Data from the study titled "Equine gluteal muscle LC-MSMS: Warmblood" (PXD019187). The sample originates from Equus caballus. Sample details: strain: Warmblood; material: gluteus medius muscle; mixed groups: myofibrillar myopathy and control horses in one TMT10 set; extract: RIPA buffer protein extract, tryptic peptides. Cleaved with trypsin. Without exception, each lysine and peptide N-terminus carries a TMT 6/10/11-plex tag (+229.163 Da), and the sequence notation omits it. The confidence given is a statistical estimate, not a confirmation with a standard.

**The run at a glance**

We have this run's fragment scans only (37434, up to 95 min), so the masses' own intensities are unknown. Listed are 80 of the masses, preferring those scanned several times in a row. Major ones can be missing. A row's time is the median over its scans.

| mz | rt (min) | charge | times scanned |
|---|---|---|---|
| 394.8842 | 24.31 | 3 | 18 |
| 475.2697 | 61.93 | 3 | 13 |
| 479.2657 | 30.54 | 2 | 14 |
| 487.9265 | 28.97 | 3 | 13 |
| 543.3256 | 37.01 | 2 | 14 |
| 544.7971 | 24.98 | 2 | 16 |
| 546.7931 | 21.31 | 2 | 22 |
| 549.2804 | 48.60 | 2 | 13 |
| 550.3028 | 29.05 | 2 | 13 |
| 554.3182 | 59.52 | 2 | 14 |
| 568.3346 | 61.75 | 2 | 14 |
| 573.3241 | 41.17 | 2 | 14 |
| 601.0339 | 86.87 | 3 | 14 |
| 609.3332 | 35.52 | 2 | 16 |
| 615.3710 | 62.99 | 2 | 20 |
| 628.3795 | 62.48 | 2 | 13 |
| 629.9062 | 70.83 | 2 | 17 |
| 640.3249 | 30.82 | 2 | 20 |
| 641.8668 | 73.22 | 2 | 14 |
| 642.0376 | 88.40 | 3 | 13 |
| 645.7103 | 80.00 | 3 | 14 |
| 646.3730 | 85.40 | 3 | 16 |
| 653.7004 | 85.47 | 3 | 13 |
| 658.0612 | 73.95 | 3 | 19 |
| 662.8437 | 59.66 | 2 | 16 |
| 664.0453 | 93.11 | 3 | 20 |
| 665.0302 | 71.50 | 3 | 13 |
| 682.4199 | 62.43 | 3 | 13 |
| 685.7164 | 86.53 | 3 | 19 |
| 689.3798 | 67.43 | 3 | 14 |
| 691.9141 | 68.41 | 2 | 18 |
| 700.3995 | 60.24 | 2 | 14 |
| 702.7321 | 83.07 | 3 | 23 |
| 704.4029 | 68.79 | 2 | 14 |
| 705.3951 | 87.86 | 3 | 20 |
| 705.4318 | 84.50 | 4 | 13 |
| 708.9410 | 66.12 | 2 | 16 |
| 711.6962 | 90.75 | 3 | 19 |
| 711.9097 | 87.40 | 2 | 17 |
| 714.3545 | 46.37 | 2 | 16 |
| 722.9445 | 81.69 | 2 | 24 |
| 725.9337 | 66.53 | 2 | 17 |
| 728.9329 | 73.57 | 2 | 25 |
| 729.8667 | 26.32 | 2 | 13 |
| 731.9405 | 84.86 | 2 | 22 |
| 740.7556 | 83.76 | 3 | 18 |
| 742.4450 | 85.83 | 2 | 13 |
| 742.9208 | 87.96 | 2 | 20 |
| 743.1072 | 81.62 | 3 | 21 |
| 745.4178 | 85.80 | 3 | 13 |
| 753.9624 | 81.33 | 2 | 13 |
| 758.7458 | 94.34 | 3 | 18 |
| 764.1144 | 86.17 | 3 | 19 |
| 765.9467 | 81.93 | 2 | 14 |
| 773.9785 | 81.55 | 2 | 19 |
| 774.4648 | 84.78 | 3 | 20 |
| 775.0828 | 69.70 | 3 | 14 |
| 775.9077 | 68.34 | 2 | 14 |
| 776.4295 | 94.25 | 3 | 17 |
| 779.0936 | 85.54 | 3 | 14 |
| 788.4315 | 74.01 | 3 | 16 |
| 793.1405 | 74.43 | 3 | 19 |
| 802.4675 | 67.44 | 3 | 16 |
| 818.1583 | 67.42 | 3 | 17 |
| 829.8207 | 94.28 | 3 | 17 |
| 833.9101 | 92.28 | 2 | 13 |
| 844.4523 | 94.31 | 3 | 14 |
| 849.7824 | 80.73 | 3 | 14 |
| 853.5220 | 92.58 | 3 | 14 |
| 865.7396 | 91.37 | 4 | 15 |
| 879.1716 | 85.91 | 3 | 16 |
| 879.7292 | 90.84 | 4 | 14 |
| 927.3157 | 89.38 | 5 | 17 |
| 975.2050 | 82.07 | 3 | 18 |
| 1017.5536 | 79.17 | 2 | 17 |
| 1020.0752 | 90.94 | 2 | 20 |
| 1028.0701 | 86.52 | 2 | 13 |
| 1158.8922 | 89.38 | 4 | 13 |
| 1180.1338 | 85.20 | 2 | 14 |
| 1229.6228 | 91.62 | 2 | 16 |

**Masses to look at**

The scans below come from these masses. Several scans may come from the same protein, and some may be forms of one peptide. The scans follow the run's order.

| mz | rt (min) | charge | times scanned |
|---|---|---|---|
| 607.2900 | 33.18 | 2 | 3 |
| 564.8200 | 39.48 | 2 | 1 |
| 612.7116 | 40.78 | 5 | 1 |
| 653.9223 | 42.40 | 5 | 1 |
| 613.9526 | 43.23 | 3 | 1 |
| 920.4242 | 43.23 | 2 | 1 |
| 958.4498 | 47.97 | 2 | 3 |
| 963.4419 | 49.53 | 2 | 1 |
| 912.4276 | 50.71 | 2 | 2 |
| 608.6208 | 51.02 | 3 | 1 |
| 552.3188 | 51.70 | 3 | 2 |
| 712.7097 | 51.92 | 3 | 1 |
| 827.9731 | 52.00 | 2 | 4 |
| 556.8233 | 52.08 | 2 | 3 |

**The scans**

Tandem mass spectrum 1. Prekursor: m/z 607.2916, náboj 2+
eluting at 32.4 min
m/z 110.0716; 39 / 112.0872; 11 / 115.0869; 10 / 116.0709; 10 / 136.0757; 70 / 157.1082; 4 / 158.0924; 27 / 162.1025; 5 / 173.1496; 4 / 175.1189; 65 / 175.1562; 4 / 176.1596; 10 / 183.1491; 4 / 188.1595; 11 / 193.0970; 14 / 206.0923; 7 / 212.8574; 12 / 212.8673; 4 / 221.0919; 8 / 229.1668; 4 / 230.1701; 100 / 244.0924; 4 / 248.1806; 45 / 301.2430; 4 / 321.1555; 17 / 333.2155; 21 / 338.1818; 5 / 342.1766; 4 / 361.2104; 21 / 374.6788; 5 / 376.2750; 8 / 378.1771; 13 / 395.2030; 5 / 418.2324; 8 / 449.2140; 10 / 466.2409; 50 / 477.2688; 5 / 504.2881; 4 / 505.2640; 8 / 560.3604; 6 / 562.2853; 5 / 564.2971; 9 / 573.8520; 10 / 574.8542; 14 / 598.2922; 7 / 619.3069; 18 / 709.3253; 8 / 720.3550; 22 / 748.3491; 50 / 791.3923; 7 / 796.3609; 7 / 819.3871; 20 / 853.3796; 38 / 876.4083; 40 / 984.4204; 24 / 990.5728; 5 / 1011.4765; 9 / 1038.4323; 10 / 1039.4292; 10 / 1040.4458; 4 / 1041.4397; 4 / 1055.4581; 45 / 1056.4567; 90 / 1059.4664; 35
Peak identities: 112.0872 is Imm-R-17, 136.0757 is Imm-Y, 157.1082 is y1-18, 158.0924 is y1-17, 175.1189 is y1, 193.0970 is internal GY-28, 221.0919 is internal GY, 230.1701 is whole tag, 244.0924 is internal GGE, 321.1555 is y2-17, 333.2155 is a1, 338.1818 is y2, 361.2104 is b1, 378.1771 is y3-17, 395.2030 is y3, 418.2324 is b2, 449.2140 is y4-17, 466.2409 is y4, 477.2688 is a3, 505.2640 is b3, 562.2853 is b4, 598.2922 is precursor-18(2+), 619.3069 is b5, 709.3253 is y7, 720.3550 is a6, 748.3491 is b6, 791.3923 is a7, 796.3609 is y8, 819.3871 is b7, 853.3796 is y9, 876.4083 is b8
Rank 1: MGSGGEAGYR
Posterior probability: 99%
Source protein: Immunoglobulin-like and fibronectin type III domain-containing protein 1 (A0A3Q2HDI2)

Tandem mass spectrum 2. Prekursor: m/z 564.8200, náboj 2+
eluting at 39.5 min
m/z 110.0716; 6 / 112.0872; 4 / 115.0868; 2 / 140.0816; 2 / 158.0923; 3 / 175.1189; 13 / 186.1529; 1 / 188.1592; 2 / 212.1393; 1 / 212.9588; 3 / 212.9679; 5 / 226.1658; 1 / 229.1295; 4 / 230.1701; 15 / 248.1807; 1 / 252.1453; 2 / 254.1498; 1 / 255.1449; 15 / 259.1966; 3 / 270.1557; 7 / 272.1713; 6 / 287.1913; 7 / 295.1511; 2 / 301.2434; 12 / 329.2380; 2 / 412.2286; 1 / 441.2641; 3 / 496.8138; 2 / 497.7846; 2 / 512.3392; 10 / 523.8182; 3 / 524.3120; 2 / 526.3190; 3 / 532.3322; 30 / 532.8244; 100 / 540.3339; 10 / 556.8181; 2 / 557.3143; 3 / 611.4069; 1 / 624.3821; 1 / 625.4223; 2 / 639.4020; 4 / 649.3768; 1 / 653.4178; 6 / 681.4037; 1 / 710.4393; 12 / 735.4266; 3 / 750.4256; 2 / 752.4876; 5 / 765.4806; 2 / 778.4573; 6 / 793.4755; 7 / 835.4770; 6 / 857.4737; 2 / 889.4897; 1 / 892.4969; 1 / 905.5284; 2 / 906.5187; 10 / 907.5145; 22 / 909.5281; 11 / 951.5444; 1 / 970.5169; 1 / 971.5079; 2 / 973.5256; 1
Peak identities: 112.0872 is Imm-R-17, 158.0923 is y1-17, 175.1189 is y1, 230.1701 is whole tag, 254.1498 is internal PGV, 255.1449 is y2-17, 259.1966 is a1, 272.1713 is y2, 287.1913 is b1, 412.2286 is y4-64, 441.2641 is b3, 512.3392 is a4, 532.8244 is precursor-64(2+), 540.3339 is b4, 624.3821 is y6-64, 625.4223 is a5, 653.4178 is b5, 681.4037 is y7-64, 710.4393 is b6, 778.4573 is y8-64, 793.4755 is b7-64, 857.4737 is b7
Rank 1: GPGVLGM(+15.99)PR
Posterior probability: 99%
Source protein: Immunoglobulin-like and fibronectin type III domain-containing protein 1 (A0A3Q2HDI2)

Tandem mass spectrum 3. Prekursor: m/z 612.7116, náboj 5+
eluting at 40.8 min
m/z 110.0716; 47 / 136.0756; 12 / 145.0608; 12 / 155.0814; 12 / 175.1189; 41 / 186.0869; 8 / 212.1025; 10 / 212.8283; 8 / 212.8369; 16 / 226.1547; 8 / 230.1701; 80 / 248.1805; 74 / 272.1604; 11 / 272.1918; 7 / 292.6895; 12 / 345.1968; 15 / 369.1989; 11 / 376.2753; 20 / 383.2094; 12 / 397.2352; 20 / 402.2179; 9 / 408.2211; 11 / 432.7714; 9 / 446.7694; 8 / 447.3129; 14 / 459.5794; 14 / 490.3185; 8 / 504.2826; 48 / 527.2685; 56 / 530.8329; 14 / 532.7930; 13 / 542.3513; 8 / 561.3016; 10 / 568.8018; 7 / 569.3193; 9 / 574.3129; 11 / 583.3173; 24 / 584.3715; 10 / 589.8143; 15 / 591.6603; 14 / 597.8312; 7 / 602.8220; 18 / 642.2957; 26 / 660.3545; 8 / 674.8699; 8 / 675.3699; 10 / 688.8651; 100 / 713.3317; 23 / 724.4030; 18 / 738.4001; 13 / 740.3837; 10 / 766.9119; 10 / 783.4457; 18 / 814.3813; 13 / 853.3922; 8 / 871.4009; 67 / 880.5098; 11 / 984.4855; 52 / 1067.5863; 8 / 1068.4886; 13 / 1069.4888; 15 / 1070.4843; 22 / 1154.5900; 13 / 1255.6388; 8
Peak identities: 110.0716 is Imm-H, 145.0608 is internal GS, 155.0814 is internal GP, 175.1189 is y1, 186.0869 is internal GQ, 212.1025 is internal GPG, 230.1701 is whole tag, 272.1604 is internal TGI, 369.1989 is y3, 397.2352 is b6(2+), 408.2211 is b11(3+), 446.7694 is b7(2+), 459.5794 is b13(3+), 504.2826 is b8(2+), 527.2685 is y5, 532.7930 is b9(2+), 574.3129 is b10-18(2+), 583.3173 is b10(2+), 602.8220 is b11-18(2+), 642.2957 is y6, 660.3545 is b12(2+), 688.8651 is b13(2+), 713.3317 is y7, 738.4001 is b14(2+), 766.9119 is b15(2+), 814.3813 is y8, 853.3922 is y9-18, 871.4009 is y9, 984.4855 is y10, 1154.5900 is y12, 1255.6388 is y13
Rank 1: GRGVGHVDGTGPGVGSGQTGILGTADGTGHR
Posterior probability: 99%
Source protein: Immunoglobulin-like and fibronectin type III domain-containing protein 1 (A0A3Q2HDI2)

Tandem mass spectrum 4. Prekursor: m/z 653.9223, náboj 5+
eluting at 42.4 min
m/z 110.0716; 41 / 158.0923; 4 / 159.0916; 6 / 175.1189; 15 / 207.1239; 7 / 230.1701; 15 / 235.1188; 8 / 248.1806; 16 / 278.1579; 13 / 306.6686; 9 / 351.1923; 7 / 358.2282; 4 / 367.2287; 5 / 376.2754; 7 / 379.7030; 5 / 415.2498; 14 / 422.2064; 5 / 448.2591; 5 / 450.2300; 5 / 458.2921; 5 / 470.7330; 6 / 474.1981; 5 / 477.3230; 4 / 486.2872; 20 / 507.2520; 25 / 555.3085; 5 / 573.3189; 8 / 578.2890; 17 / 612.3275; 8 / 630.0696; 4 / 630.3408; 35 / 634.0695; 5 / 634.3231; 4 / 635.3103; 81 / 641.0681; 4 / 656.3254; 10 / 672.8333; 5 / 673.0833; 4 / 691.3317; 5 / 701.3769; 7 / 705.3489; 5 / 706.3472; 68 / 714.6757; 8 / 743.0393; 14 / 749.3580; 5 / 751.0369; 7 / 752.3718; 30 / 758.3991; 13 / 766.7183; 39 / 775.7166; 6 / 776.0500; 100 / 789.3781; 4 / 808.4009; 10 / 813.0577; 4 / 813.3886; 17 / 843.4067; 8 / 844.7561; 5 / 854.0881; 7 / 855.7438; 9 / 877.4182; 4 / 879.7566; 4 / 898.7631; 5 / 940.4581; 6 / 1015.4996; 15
Peak identities: 110.0716 is Imm-H, 158.0923 is y1-17, 159.0916 is Imm-W, 175.1189 is y1, 207.1239 is internal PH-28, 230.1701 is whole tag, 235.1188 is internal PH, 358.2282 is b2, 415.2498 is b3, 422.2064 is y9(2+), 450.2300 is y4, 458.2921 is a4, 470.7330 is y10(2+), 486.2872 is b4, 507.2520 is y5, 555.3085 is b5-18, 573.3189 is b5, 578.2890 is y6, 612.3275 is y18(3+), 630.3408 is b6, 635.3103 is y7, 701.3769 is b7, 706.3472 is y8, 714.6757 is b20(3+), 751.0369 is y21(3+), 752.3718 is b21(3+), 758.3991 is b8, 776.0500 is b22(3+), 789.3781 is y22(3+), 808.4009 is b23(3+), 813.0577 is y23(3+), 843.4067 is y9, 854.0881 is b24(3+), 855.7438 is y25(3+), 940.4581 is y10, 1015.4996 is b11
Rank 1: GAGASGAGAADWDDTRRPEALAPHAGAGSTSR
Posterior probability: 99%
Source protein: Immunoglobulin-like and fibronectin type III domain-containing protein 1 (A0A3Q2HDI2)

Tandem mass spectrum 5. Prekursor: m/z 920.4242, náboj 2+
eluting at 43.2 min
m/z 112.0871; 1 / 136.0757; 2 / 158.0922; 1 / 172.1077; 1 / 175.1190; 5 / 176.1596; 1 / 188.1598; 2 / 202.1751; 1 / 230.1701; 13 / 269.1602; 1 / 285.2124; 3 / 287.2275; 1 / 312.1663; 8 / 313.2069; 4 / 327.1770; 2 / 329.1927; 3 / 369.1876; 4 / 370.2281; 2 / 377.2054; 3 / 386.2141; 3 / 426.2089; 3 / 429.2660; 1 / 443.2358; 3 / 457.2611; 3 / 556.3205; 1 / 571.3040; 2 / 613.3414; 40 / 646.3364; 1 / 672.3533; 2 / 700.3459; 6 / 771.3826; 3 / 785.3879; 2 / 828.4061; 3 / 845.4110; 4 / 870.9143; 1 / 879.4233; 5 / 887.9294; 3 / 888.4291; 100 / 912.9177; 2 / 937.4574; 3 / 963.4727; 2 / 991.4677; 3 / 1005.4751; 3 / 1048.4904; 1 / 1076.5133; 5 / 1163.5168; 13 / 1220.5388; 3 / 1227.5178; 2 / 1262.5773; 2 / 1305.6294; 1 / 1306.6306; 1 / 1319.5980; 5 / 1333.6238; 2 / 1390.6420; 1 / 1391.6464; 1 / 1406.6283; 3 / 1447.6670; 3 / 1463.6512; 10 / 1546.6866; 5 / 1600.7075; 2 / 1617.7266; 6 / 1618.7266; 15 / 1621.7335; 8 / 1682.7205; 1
Peak identities: 112.0871 is Imm-R-17, 136.0757 is Imm-Y, 158.0922 is y1-17, 175.1190 is y1, 230.1701 is whole tag, 312.1663 is y3-17, 329.1927 is y3, 369.1876 is y4-17, 370.2281 is b2-64, 377.2054 is b1, 386.2141 is y4, 426.2089 is y5-17, 443.2358 is y5, 457.2611 is b3-64, 556.3205 is y6, 571.3040 is b5-64, 613.3414 is y7, 700.3459 is b6-64, 771.3826 is b7-64, 785.3879 is y9, 828.4061 is b8-64, 888.4291 is precursor-64(2+), 991.4677 is b9-64, 1005.4751 is y11, 1048.4904 is b10-64, 1076.5133 is y12, 1163.5168 is b11-64, 1220.5388 is b12-64, 1227.5178 is b11, 1262.5773 is y14, 1319.5980 is y15, 1333.6238 is b13-64, 1390.6420 is b14-64, 1391.6464 is b14-64 M+1, 1406.6283 is y16, 1447.6670 is b15-64, 1463.6512 is y17
Rank 1: M(+15.99)GSGGEAGYGDGLGGPGR
Posterior probability: 99%
Source protein: Immunoglobulin-like and fibronectin type III domain-containing protein 1 (A0A3Q2HDI2)

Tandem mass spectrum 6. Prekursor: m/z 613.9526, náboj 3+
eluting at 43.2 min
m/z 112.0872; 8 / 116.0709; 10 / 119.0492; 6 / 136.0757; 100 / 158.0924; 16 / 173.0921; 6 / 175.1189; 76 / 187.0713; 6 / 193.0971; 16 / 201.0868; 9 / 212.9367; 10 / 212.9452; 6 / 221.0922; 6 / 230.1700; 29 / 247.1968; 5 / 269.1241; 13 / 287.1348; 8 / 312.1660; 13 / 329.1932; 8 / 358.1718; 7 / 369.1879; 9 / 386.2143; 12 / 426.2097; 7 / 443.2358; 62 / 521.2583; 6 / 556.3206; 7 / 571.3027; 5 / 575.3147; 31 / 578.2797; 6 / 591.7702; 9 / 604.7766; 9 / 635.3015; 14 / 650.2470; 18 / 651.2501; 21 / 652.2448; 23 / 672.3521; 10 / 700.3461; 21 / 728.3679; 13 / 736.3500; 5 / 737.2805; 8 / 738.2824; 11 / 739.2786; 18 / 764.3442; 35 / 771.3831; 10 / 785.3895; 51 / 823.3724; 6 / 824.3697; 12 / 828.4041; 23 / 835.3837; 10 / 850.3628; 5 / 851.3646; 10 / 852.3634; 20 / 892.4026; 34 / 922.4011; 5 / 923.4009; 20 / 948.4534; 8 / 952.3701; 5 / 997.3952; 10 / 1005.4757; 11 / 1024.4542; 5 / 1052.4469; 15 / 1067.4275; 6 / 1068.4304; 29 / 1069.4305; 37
The same neutral mass as scan 5, at another charge and at about the same time. Recurring here: scan 5's y1, y3, y4, y5, y6, y9 and y11.
Peak identities: 112.0872 is Imm-R-17, 136.0757 is Imm-Y, 158.0924 is y1-17, 173.0921 is internal EA-28, 175.1189 is y1, 187.0713 is internal GE, 193.0971 is internal GY-28, 201.0868 is internal EA, 221.0922 is internal GY, 230.1700 is whole tag, 269.1241 is internal GGPG, 312.1660 is y3-17, 329.1932 is y3, 369.1879 is y4-17, 386.2143 is y4, 426.2097 is y5-17, 443.2358 is y5, 521.2583 is b3, 556.3206 is y6, 571.3027 is b5-64, 578.2797 is b4, 635.3015 is b5, 700.3461 is b6-64, 728.3679 is y8, 736.3500 is a6, 764.3442 is b6, 771.3831 is b7-64, 785.3895 is y9, 828.4041 is b8-64, 835.3837 is b7, 892.4026 is b8, 948.4534 is y10, 1005.4757 is y11
Rank 1: M(+15.99)GSGGEAGYGDGLGGPGR
Posterior probability: 99%
Source protein: Immunoglobulin-like and fibronectin type III domain-containing protein 1 (A0A3Q2HDI2)

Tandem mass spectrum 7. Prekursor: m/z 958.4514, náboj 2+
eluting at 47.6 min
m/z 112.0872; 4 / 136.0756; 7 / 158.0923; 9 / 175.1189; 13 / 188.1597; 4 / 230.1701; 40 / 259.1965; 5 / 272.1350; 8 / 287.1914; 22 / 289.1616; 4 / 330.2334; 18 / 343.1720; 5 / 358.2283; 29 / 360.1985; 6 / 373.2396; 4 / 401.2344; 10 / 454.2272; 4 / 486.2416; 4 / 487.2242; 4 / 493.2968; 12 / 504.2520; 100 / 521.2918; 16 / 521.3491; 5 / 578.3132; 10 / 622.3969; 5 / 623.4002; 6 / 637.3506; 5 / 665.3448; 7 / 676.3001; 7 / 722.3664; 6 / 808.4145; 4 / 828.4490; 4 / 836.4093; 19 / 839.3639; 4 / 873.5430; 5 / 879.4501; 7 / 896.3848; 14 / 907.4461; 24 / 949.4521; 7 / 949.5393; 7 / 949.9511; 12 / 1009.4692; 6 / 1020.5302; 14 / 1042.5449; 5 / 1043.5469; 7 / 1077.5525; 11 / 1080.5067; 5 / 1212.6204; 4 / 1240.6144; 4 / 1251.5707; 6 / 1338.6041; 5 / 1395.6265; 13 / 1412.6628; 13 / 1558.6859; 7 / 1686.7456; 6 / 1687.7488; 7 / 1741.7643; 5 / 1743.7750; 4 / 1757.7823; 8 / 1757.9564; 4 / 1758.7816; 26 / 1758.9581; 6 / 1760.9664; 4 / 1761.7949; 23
Peak identities: 112.0872 is Imm-R-17, 136.0756 is Imm-Y, 158.0923 is y1-17, 175.1189 is y1, 230.1701 is whole tag, 259.1965 is a1, 272.1350 is y3-17, 287.1914 is b1, 289.1616 is y3, 330.2334 is a2, 343.1720 is y4-17, 358.2283 is b2, 360.1985 is y4, 486.2416 is y6-18, 487.2242 is y6-17, 493.2968 is a3, 504.2520 is y6, 521.2918 is b3, 578.3132 is b4, 637.3506 is a5, 665.3448 is b5, 676.3001 is y8, 722.3664 is b6, 808.4145 is a7, 836.4093 is b7, 839.3639 is y9, 879.4501 is a8, 896.3848 is y10, 907.4461 is b8, 949.4521 is precursor-18(2+), 949.9511 is precursor-17(2+), 1009.4692 is y11, 1020.5302 is b9, 1077.5525 is b10, 1080.5067 is y12, 1212.6204 is a11, 1240.6144 is b11, 1251.5707 is y14, 1338.6041 is y15, 1395.6265 is y16, 1412.6628 is b13, 1558.6859 is y17
Rank 1: GAYGSGNALGYGDGSAGGR
Posterior probability: 99%
Source protein: Immunoglobulin-like and fibronectin type III domain-containing protein 1 (A0A3Q2HDI2)

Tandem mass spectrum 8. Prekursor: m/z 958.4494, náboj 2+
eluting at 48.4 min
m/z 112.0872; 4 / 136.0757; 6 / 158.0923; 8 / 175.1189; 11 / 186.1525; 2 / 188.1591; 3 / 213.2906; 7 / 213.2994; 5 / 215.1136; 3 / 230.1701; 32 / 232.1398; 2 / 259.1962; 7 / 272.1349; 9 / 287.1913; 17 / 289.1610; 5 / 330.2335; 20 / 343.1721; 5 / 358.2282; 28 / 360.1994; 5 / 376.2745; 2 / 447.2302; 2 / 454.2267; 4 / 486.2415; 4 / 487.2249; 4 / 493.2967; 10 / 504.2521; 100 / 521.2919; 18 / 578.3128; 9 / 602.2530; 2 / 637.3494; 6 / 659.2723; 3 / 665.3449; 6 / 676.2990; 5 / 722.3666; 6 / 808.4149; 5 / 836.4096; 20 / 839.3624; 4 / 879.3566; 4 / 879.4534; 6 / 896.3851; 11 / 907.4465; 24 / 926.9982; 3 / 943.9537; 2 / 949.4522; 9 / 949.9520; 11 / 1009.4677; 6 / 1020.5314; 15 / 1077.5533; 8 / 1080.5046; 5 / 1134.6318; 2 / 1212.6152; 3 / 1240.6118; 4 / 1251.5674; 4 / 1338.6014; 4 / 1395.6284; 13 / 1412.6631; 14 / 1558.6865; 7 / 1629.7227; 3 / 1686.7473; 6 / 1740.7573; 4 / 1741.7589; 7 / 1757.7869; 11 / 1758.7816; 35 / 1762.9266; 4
Same precursor as scan 7. The peaks in common include scan 7's y9, y10, y11, y12, y14, y15, y16 and y17.
Peak identities: 112.0872 is Imm-R-17, 136.0757 is Imm-Y, 158.0923 is y1-17, 175.1189 is y1, 215.1136 is y2-17, 230.1701 is whole tag, 232.1398 is y2, 259.1962 is a1, 272.1349 is y3-17, 287.1913 is b1, 289.1610 is y3, 330.2335 is a2, 343.1721 is y4-17, 358.2282 is b2, 360.1994 is y4, 447.2302 is y5, 486.2415 is y6-18, 487.2249 is y6-17, 493.2967 is a3, 504.2521 is y6, 521.2919 is b3, 578.3128 is b4, 602.2530 is y7-17, 637.3494 is a5, 659.2723 is y8-17, 665.3449 is b5, 676.2990 is y8, 722.3666 is b6, 808.4149 is a7, 836.4096 is b7, 839.3624 is y9, 879.3566 is y10-17, 879.4534 is a8, 896.3851 is y10, 907.4465 is b8, 949.4522 is precursor-18(2+), 949.9520 is precursor-17(2+), 1009.4677 is y11, 1020.5314 is b9, 1077.5533 is b10, 1080.5046 is y12, 1212.6152 is a11, 1240.6118 is b11, 1251.5674 is y14, 1338.6014 is y15, 1395.6284 is y16, 1412.6631 is b13, 1558.6865 is y17, 1629.7227 is y18
Rank 1: GAYGSGNALGYGDGSAGGR
Posterior probability: 99%
Source protein: Immunoglobulin-like and fibronectin type III domain-containing protein 1 (A0A3Q2HDI2)

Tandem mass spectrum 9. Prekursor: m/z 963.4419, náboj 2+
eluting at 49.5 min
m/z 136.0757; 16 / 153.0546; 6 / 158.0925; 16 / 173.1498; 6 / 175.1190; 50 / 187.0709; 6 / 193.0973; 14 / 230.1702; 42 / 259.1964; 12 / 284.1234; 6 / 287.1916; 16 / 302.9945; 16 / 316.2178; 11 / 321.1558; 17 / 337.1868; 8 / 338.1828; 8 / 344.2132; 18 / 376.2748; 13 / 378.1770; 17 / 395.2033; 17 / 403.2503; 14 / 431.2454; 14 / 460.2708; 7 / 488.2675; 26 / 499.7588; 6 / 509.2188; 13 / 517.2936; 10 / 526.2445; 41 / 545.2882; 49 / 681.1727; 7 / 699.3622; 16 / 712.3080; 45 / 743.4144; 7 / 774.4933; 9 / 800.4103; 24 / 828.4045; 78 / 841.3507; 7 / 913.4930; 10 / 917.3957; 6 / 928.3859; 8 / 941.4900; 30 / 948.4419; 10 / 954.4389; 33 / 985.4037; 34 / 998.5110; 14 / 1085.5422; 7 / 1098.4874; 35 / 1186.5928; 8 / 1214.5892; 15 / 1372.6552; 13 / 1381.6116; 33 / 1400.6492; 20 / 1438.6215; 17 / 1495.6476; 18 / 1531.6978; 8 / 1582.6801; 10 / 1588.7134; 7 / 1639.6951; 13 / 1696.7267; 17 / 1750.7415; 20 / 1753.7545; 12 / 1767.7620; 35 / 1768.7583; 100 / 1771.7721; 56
Peak identities: 136.0757 is Imm-Y, 158.0925 is y1-17, 175.1190 is y1, 187.0709 is internal GE, 230.1702 is whole tag, 259.1964 is a1, 284.1234 is internal PGE, 287.1916 is b1, 316.2178 is a2, 321.1558 is y2-17, 338.1828 is y2, 344.2132 is b2, 378.1770 is y3-17, 395.2033 is y3, 403.2503 is a3, 431.2454 is b3, 460.2708 is a4, 488.2675 is b4, 509.2188 is y4-17, 517.2936 is a5, 526.2445 is y4, 545.2882 is b5, 699.3622 is b7, 712.3080 is y6, 800.4103 is a8, 828.4045 is b8, 841.3507 is y7, 913.4930 is a9, 928.3859 is y8, 941.4900 is b9, 954.4389 is precursor-18(2+), 985.4037 is y9, 998.5110 is b10, 1085.5422 is b11, 1098.4874 is y10, 1186.5928 is a12, 1214.5892 is b12, 1372.6552 is a14, 1381.6116 is y13, 1400.6492 is b14, 1438.6215 is y14, 1495.6476 is y15, 1531.6978 is b15, 1582.6801 is y16, 1588.7134 is b16, 1639.6951 is y17
Rank 1: GGSGGPGEIGSEGEMGYR
Posterior probability: 99%
Source protein: Immunoglobulin-like and fibronectin type III domain-containing protein 1 (A0A3Q2HDI2)

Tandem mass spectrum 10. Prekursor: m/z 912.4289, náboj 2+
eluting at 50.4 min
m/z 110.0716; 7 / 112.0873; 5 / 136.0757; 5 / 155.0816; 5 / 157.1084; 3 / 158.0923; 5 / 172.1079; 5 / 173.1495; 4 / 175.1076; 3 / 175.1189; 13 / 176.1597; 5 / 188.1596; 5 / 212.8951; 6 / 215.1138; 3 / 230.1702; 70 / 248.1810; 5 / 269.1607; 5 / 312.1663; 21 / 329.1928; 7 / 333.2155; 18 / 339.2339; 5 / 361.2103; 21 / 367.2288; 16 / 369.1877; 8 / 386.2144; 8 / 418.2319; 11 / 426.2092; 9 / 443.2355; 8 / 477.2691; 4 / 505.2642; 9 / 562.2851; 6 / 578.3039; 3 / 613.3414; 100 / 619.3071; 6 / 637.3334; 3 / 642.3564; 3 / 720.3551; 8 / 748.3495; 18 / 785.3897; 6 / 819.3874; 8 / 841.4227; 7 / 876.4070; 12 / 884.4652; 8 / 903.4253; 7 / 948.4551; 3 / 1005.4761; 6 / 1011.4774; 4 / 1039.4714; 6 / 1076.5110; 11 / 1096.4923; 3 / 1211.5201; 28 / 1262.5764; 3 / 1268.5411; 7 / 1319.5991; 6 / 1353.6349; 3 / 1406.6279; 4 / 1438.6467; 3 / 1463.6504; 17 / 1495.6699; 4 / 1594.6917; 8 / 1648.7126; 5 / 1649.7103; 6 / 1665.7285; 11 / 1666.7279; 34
Compared with scan 5, the neutral mass is about 15.99 Da lighter. Recurring here: scan 5's y7, y9, y11, y12, y14, y15, y16 and y17. Moved by the same mass: scan 5's b1 to 361.2103, b11 to 1211.5201.
Peak identities: 112.0873 is Imm-R-17, 136.0757 is Imm-Y, 155.0816 is internal GP, 157.1084 is y1-18, 158.0923 is y1-17, 175.1189 is y1, 215.1138 is y2-17, 230.1702 is whole tag, 312.1663 is y3-17, 329.1928 is y3, 333.2155 is a1, 361.2103 is b1, 369.1877 is y4-17, 386.2144 is y4, 418.2319 is b2, 426.2092 is y5-17, 443.2355 is y5, 477.2691 is a3, 505.2642 is b3, 562.2851 is b4, 613.3414 is y7, 619.3071 is b5, 720.3551 is a6, 748.3495 is b6, 785.3897 is y9, 819.3874 is b7, 876.4070 is b8, 903.4253 is precursor-18(2+), 948.4551 is y10, 1005.4761 is y11, 1011.4774 is a9, 1039.4714 is b9, 1076.5110 is y12, 1096.4923 is b10, 1211.5201 is b11, 1262.5764 is y14, 1268.5411 is b12, 1319.5991 is y15, 1406.6279 is y16, 1438.6467 is b14, 1463.6504 is y17, 1495.6699 is b15
Rank 1: MGSGGEAGYGDGLGGPGR
Posterior probability: 99%
Source protein: Immunoglobulin-like and fibronectin type III domain-containing protein 1 (A0A3Q2HDI2)

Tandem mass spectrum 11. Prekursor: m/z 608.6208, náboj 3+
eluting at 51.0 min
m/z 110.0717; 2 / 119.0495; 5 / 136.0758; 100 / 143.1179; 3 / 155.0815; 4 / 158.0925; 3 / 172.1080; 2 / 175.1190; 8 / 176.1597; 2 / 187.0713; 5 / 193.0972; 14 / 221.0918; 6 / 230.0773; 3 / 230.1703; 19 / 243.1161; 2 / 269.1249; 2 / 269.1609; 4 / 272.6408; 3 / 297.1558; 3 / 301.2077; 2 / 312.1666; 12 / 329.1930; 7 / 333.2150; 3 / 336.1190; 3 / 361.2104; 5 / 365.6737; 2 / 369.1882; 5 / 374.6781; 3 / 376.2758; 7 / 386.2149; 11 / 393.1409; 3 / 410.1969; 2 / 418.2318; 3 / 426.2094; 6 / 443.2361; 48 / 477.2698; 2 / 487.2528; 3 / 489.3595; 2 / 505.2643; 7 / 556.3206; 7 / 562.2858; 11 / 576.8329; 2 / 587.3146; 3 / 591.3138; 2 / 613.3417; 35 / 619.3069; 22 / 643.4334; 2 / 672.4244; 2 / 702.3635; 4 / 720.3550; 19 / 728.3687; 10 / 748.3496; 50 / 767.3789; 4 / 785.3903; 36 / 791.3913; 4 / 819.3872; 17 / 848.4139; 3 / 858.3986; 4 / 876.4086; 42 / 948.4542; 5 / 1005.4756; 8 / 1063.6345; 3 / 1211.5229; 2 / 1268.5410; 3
Same neutral mass as scan 10, in a different charge state. Recurring here: scan 10's y1, y3, y4, y5, y7, y9, y10 and y11.
Peak identities: 136.0758 is Imm-Y, 155.0815 is internal GP, 158.0925 is y1-17, 175.1190 is y1, 187.0713 is internal GE, 193.0972 is internal GY-28, 221.0918 is internal GY, 230.0773 is internal GDG, 230.1703 is whole tag, 269.1249 is internal GGPG, 312.1666 is y3-17, 329.1930 is y3, 333.2150 is a1, 336.1190 is internal YGD, 361.2104 is b1, 369.1882 is y4-17, 386.2149 is y4, 393.1409 is internal GYGD, 418.2318 is b2, 426.2094 is y5-17, 443.2361 is y5, 477.2698 is a3, 487.2528 is b3-18, 505.2643 is b3, 556.3206 is y6, 562.2858 is b4, 591.3138 is a5, 613.3417 is y7, 619.3069 is b5, 720.3550 is a6, 728.3687 is y8, 748.3496 is b6, 767.3789 is y9-18, 785.3903 is y9, 791.3913 is a7, 819.3872 is b7, 848.4139 is a8, 858.3986 is b8-18, 876.4086 is b8, 948.4542 is y10, 1005.4756 is y11, 1211.5229 is b11, 1268.5410 is b12
Rank 1: MGSGGEAGYGDGLGGPGR
Posterior probability: 99%
Source protein: Immunoglobulin-like and fibronectin type III domain-containing protein 1 (A0A3Q2HDI2)

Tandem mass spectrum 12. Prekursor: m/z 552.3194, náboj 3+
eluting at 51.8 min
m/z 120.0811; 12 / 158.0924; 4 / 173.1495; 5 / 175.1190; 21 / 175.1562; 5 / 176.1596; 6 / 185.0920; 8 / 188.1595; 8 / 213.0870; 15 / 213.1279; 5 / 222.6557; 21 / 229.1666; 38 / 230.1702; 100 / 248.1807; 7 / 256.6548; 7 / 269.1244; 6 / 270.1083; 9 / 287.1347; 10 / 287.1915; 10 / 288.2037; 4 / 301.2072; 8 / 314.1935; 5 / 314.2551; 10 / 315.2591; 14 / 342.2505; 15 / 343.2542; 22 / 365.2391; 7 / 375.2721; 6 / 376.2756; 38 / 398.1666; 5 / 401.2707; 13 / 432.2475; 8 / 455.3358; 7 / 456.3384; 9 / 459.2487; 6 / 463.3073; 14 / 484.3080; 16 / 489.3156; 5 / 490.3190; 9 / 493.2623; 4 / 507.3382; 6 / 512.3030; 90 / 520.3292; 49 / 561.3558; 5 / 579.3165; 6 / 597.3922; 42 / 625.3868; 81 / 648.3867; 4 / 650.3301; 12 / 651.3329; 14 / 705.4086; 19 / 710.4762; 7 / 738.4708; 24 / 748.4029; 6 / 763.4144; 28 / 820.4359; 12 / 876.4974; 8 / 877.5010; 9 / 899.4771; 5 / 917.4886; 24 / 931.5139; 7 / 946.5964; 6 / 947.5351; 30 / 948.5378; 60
Peak identities: 230.1702 is whole tag, 270.1083 is internal PDG, 287.1915 is b1, 376.2756 is y1, 398.1666 is internal PDGQ, 459.2487 is y7(2+), 463.3073 is y2, 484.3080 is a3, 512.3030 is b3, 520.3292 is y3, 597.3922 is a4, 625.3868 is b4, 648.3867 is y4, 705.4086 is y5, 710.4762 is a5, 738.4708 is b5, 820.4359 is y6, 899.4771 is y7-18, 917.4886 is y7
Rank 1: GPQILPDGQGSK
Posterior probability: 99%
Source protein: Immunoglobulin-like and fibronectin type III domain-containing protein 1 (A0A3Q2HDI2)

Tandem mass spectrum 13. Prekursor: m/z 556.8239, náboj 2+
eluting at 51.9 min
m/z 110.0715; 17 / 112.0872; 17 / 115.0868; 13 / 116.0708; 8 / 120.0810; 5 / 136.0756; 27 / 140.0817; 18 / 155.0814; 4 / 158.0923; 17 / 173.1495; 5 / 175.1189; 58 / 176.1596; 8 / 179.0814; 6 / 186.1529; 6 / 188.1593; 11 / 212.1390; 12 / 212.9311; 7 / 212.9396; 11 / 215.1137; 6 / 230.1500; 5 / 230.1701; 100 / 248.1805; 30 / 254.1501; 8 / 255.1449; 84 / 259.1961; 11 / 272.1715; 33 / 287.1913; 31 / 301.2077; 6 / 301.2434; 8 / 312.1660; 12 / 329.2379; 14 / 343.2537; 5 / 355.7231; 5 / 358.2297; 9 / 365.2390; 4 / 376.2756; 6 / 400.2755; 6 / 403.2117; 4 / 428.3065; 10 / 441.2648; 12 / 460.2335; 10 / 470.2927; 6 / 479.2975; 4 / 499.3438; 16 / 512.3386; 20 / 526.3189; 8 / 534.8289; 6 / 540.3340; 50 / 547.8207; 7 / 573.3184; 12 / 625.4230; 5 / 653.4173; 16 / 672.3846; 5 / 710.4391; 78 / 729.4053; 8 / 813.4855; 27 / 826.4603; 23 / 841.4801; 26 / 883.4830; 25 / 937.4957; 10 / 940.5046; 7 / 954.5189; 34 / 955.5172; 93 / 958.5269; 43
Against scan 2, the neutral mass is about 15.99 Da lighter. The peaks in common include scan 2's b1, b3, b4, b5, b6, y1 and y2. Shifted by that mass: that scan's b7 to 841.4801.
Peak identities: 112.0872 is Imm-R-17, 155.0814 is internal PG, 158.0923 is y1-17, 175.1189 is y1, 230.1701 is whole tag, 254.1501 is internal PGV, 255.1449 is y2-17, 259.1961 is a1, 272.1715 is y2, 287.1913 is b1, 403.2117 is y3, 441.2648 is b3, 460.2335 is y4, 512.3386 is a4, 540.3340 is b4, 547.8207 is precursor-18(2+), 573.3184 is y5, 625.4230 is a5, 653.4173 is b5, 672.3846 is y6, 710.4391 is b6, 729.4053 is y7, 813.4855 is a7, 826.4603 is y8, 841.4801 is b7
Rank 1: GPGVLGMPR
Posterior probability: 99%
Source protein: Immunoglobulin-like and fibronectin type III domain-containing protein 1 (A0A3Q2HDI2)

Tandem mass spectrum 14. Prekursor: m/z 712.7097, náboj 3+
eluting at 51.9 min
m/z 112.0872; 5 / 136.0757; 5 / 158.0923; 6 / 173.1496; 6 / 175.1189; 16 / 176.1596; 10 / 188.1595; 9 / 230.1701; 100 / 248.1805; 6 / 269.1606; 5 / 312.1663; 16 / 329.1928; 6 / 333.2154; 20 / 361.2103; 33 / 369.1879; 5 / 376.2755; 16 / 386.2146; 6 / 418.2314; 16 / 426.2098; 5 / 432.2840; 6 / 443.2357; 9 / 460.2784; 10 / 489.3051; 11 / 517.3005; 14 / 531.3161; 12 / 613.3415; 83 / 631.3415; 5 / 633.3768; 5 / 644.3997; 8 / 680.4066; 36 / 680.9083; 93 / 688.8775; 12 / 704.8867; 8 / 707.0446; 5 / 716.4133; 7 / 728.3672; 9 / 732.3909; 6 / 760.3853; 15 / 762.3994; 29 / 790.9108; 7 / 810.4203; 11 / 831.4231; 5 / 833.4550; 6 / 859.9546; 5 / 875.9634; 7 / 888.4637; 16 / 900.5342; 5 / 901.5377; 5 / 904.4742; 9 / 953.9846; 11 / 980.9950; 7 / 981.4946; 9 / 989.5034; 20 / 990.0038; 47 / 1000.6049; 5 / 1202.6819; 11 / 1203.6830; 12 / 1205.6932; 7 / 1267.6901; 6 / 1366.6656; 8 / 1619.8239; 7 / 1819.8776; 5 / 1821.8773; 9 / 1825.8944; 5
Peak identities: 112.0872 is Imm-R-17, 136.0757 is Imm-Y, 158.0923 is y1-17, 175.1189 is y1, 230.1701 is whole tag, 312.1663 is y3-17, 329.1928 is y3, 333.2154 is a1, 361.2103 is b1, 369.1879 is y4-17, 386.2146 is y4, 418.2314 is b2, 426.2098 is y5-17, 443.2357 is y5, 489.3051 is a3, 517.3005 is b3, 613.3415 is y7, 631.3415 is b5, 688.8775 is y12(2+), 704.8867 is b10(2+), 707.0446 is precursor-17(3+), 728.3672 is y8, 732.3909 is a6, 760.3853 is b6, 762.3994 is b11(2+), 790.9108 is b12(2+), 810.4203 is y15(2+), 831.4231 is b7, 859.9546 is y16(2+), 875.9634 is b14(2+), 904.4742 is b15(2+), 1619.8239 is y15
Rank 1: MGVGGEAGYKDGLGGPGR
Posterior probability: 99%
Source protein: Immunoglobulin-like and fibronectin type III domain-containing protein 1 (A0A3Q2HDI2)

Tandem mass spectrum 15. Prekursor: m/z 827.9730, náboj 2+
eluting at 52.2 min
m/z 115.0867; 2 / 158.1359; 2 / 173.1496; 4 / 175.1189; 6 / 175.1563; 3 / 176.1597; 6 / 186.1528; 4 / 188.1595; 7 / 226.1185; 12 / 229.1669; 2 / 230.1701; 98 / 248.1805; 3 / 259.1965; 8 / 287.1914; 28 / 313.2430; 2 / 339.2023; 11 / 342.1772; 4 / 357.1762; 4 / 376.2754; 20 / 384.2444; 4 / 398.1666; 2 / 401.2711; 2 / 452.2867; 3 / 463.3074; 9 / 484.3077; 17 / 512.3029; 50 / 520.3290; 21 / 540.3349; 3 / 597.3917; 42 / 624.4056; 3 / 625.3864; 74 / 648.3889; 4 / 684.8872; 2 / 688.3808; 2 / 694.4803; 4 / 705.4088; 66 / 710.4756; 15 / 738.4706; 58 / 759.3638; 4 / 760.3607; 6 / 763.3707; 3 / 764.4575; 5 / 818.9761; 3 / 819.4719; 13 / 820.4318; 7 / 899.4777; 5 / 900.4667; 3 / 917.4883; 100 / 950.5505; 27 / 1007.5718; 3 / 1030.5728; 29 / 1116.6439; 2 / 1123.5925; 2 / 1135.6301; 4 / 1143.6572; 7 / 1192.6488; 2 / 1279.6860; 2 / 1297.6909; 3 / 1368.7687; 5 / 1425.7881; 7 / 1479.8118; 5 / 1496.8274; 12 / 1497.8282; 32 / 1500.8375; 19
Same neutral mass as scan 12, in a different charge state and at about the same time. Recurring here: scan 12's b5, y1, y2, y3, y4, y5, y6 and y7.
Peak identities: 226.1185 is internal PQ, 230.1701 is whole tag, 259.1965 is a1, 287.1914 is b1, 339.2023 is internal PQI, 376.2754 is y1, 384.2444 is b2, 398.1666 is internal PDGQ, 452.2867 is internal PQIL, 463.3074 is y2, 484.3077 is a3, 512.3029 is b3, 520.3290 is y3, 597.3917 is a4, 625.3864 is b4, 648.3889 is y4, 684.8872 is y11(2+), 688.3808 is y5-17, 705.4088 is y5, 710.4756 is a5, 738.4706 is b5, 818.9761 is precursor-18(2+), 819.4719 is precursor-17(2+), 820.4318 is y6, 899.4777 is y7-18, 900.4667 is y7-17, 917.4883 is y7, 950.5505 is b7, 1007.5718 is b8, 1030.5728 is y8, 1135.6301 is b9, 1143.6572 is y9, 1192.6488 is b10, 1279.6860 is b11, 1368.7687 is y11
Rank 1: GPQILPDGQGSK
Posterior probability: 99%
Source protein: Immunoglobulin-like and fibronectin type III domain-containing protein 1 (A0A3Q2HDI2)

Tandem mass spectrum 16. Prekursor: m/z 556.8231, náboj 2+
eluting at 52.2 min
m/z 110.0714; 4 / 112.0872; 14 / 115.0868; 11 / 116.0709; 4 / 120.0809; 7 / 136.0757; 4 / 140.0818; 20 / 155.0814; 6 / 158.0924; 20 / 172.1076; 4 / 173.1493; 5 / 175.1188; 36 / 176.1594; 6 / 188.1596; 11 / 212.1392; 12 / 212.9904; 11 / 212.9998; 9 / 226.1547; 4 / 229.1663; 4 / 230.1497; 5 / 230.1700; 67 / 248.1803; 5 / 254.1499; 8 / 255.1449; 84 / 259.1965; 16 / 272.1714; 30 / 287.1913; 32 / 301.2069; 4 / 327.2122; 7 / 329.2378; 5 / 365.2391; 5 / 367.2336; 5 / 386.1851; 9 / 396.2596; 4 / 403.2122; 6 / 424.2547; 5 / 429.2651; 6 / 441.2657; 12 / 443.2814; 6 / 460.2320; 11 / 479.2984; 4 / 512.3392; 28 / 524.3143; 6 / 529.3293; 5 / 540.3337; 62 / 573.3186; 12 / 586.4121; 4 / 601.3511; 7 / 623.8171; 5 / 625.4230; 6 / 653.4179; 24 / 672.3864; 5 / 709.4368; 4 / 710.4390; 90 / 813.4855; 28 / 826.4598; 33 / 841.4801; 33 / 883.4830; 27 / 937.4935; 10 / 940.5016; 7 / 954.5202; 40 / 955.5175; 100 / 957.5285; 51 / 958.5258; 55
The same precursor as scan 13 and at about the same time. The peaks in common include scan 13's b7, y1, y2, y3, y4, y5, y6 and y8.
Peak identities: 112.0872 is Imm-R-17, 155.0814 is internal PG, 158.0924 is y1-17, 175.1188 is y1, 230.1700 is whole tag, 254.1499 is internal PGV, 255.1449 is y2-17, 259.1965 is a1, 272.1714 is y2, 287.1913 is b1, 367.2336 is internal PGVL, 386.1851 is y3-17, 403.2122 is y3, 424.2547 is internal PGVLG, 441.2657 is b3, 460.2320 is y4, 512.3392 is a4, 540.3337 is b4, 573.3186 is y5, 625.4230 is a5, 653.4179 is b5, 672.3864 is y6, 710.4390 is b6, 813.4855 is a7, 826.4598 is y8, 841.4801 is b7
Rank 1: GPGVLGMPR
Posterior probability: 99%
Source protein: Immunoglobulin-like and fibronectin type III domain-containing protein 1 (A0A3Q2HDI2)

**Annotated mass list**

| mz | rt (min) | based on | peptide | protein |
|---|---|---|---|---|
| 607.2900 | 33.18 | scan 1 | MGSGGEAGYR | Immunoglobulin-like and fibronectin type III domain-containing protein 1 (A0A3Q2HDI2) |
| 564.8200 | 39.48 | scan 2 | GPGVLGM(+15.99)PR | Immunoglobulin-like and fibronectin type III domain-containing protein 1 (A0A3Q2HDI2) |
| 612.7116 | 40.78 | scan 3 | GRGVGHVDGTGPGVGSGQTGILGTADGTGHR | Immunoglobulin-like and fibronectin type III domain-containing protein 1 (A0A3Q2HDI2) |
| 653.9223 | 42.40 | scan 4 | GAGASGAGAADWDDTRRPEALAPHAGAGSTSR | Immunoglobulin-like and fibronectin type III domain-containing protein 1 (A0A3Q2HDI2) |
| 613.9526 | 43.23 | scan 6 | M(+15.99)GSGGEAGYGDGLGGPGR | Immunoglobulin-like and fibronectin type III domain-containing protein 1 (A0A3Q2HDI2) |
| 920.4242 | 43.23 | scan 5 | M(+15.99)GSGGEAGYGDGLGGPGR | Immunoglobulin-like and fibronectin type III domain-containing protein 1 (A0A3Q2HDI2) |
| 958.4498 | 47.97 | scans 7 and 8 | GAYGSGNALGYGDGSAGGR | Immunoglobulin-like and fibronectin type III domain-containing protein 1 (A0A3Q2HDI2) |
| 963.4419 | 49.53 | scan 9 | GGSGGPGEIGSEGEMGYR | Immunoglobulin-like and fibronectin type III domain-containing protein 1 (A0A3Q2HDI2) |
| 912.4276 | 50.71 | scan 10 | MGSGGEAGYGDGLGGPGR | Immunoglobulin-like and fibronectin type III domain-containing protein 1 (A0A3Q2HDI2) |
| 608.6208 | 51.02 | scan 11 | MGSGGEAGYGDGLGGPGR | Immunoglobulin-like and fibronectin type III domain-containing protein 1 (A0A3Q2HDI2) |
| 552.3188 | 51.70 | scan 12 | GPQILPDGQGSK | Immunoglobulin-like and fibronectin type III domain-containing protein 1 (A0A3Q2HDI2) |
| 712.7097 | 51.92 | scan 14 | MGVGGEAGYKDGLGGPGR | Immunoglobulin-like and fibronectin type III domain-containing protein 1 (A0A3Q2HDI2) |
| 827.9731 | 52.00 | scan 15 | GPQILPDGQGSK | Immunoglobulin-like and fibronectin type III domain-containing protein 1 (A0A3Q2HDI2) |
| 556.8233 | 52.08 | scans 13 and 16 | GPGVLGMPR | Immunoglobulin-like and fibronectin type III domain-containing protein 1 (A0A3Q2HDI2) |

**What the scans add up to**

- Scans 1, 2, 3, 4, 5, 6, 7, 8, 9, 10, 11, 12, 13, 14, 15 and 16: 9 peptides of Immunoglobulin-like and fibronectin type III domain-containing protein 1 (A0A3Q2HDI2). These scans cover residues 1173-1223, 1256-1319 and 1372-1423 of its 2645 residues.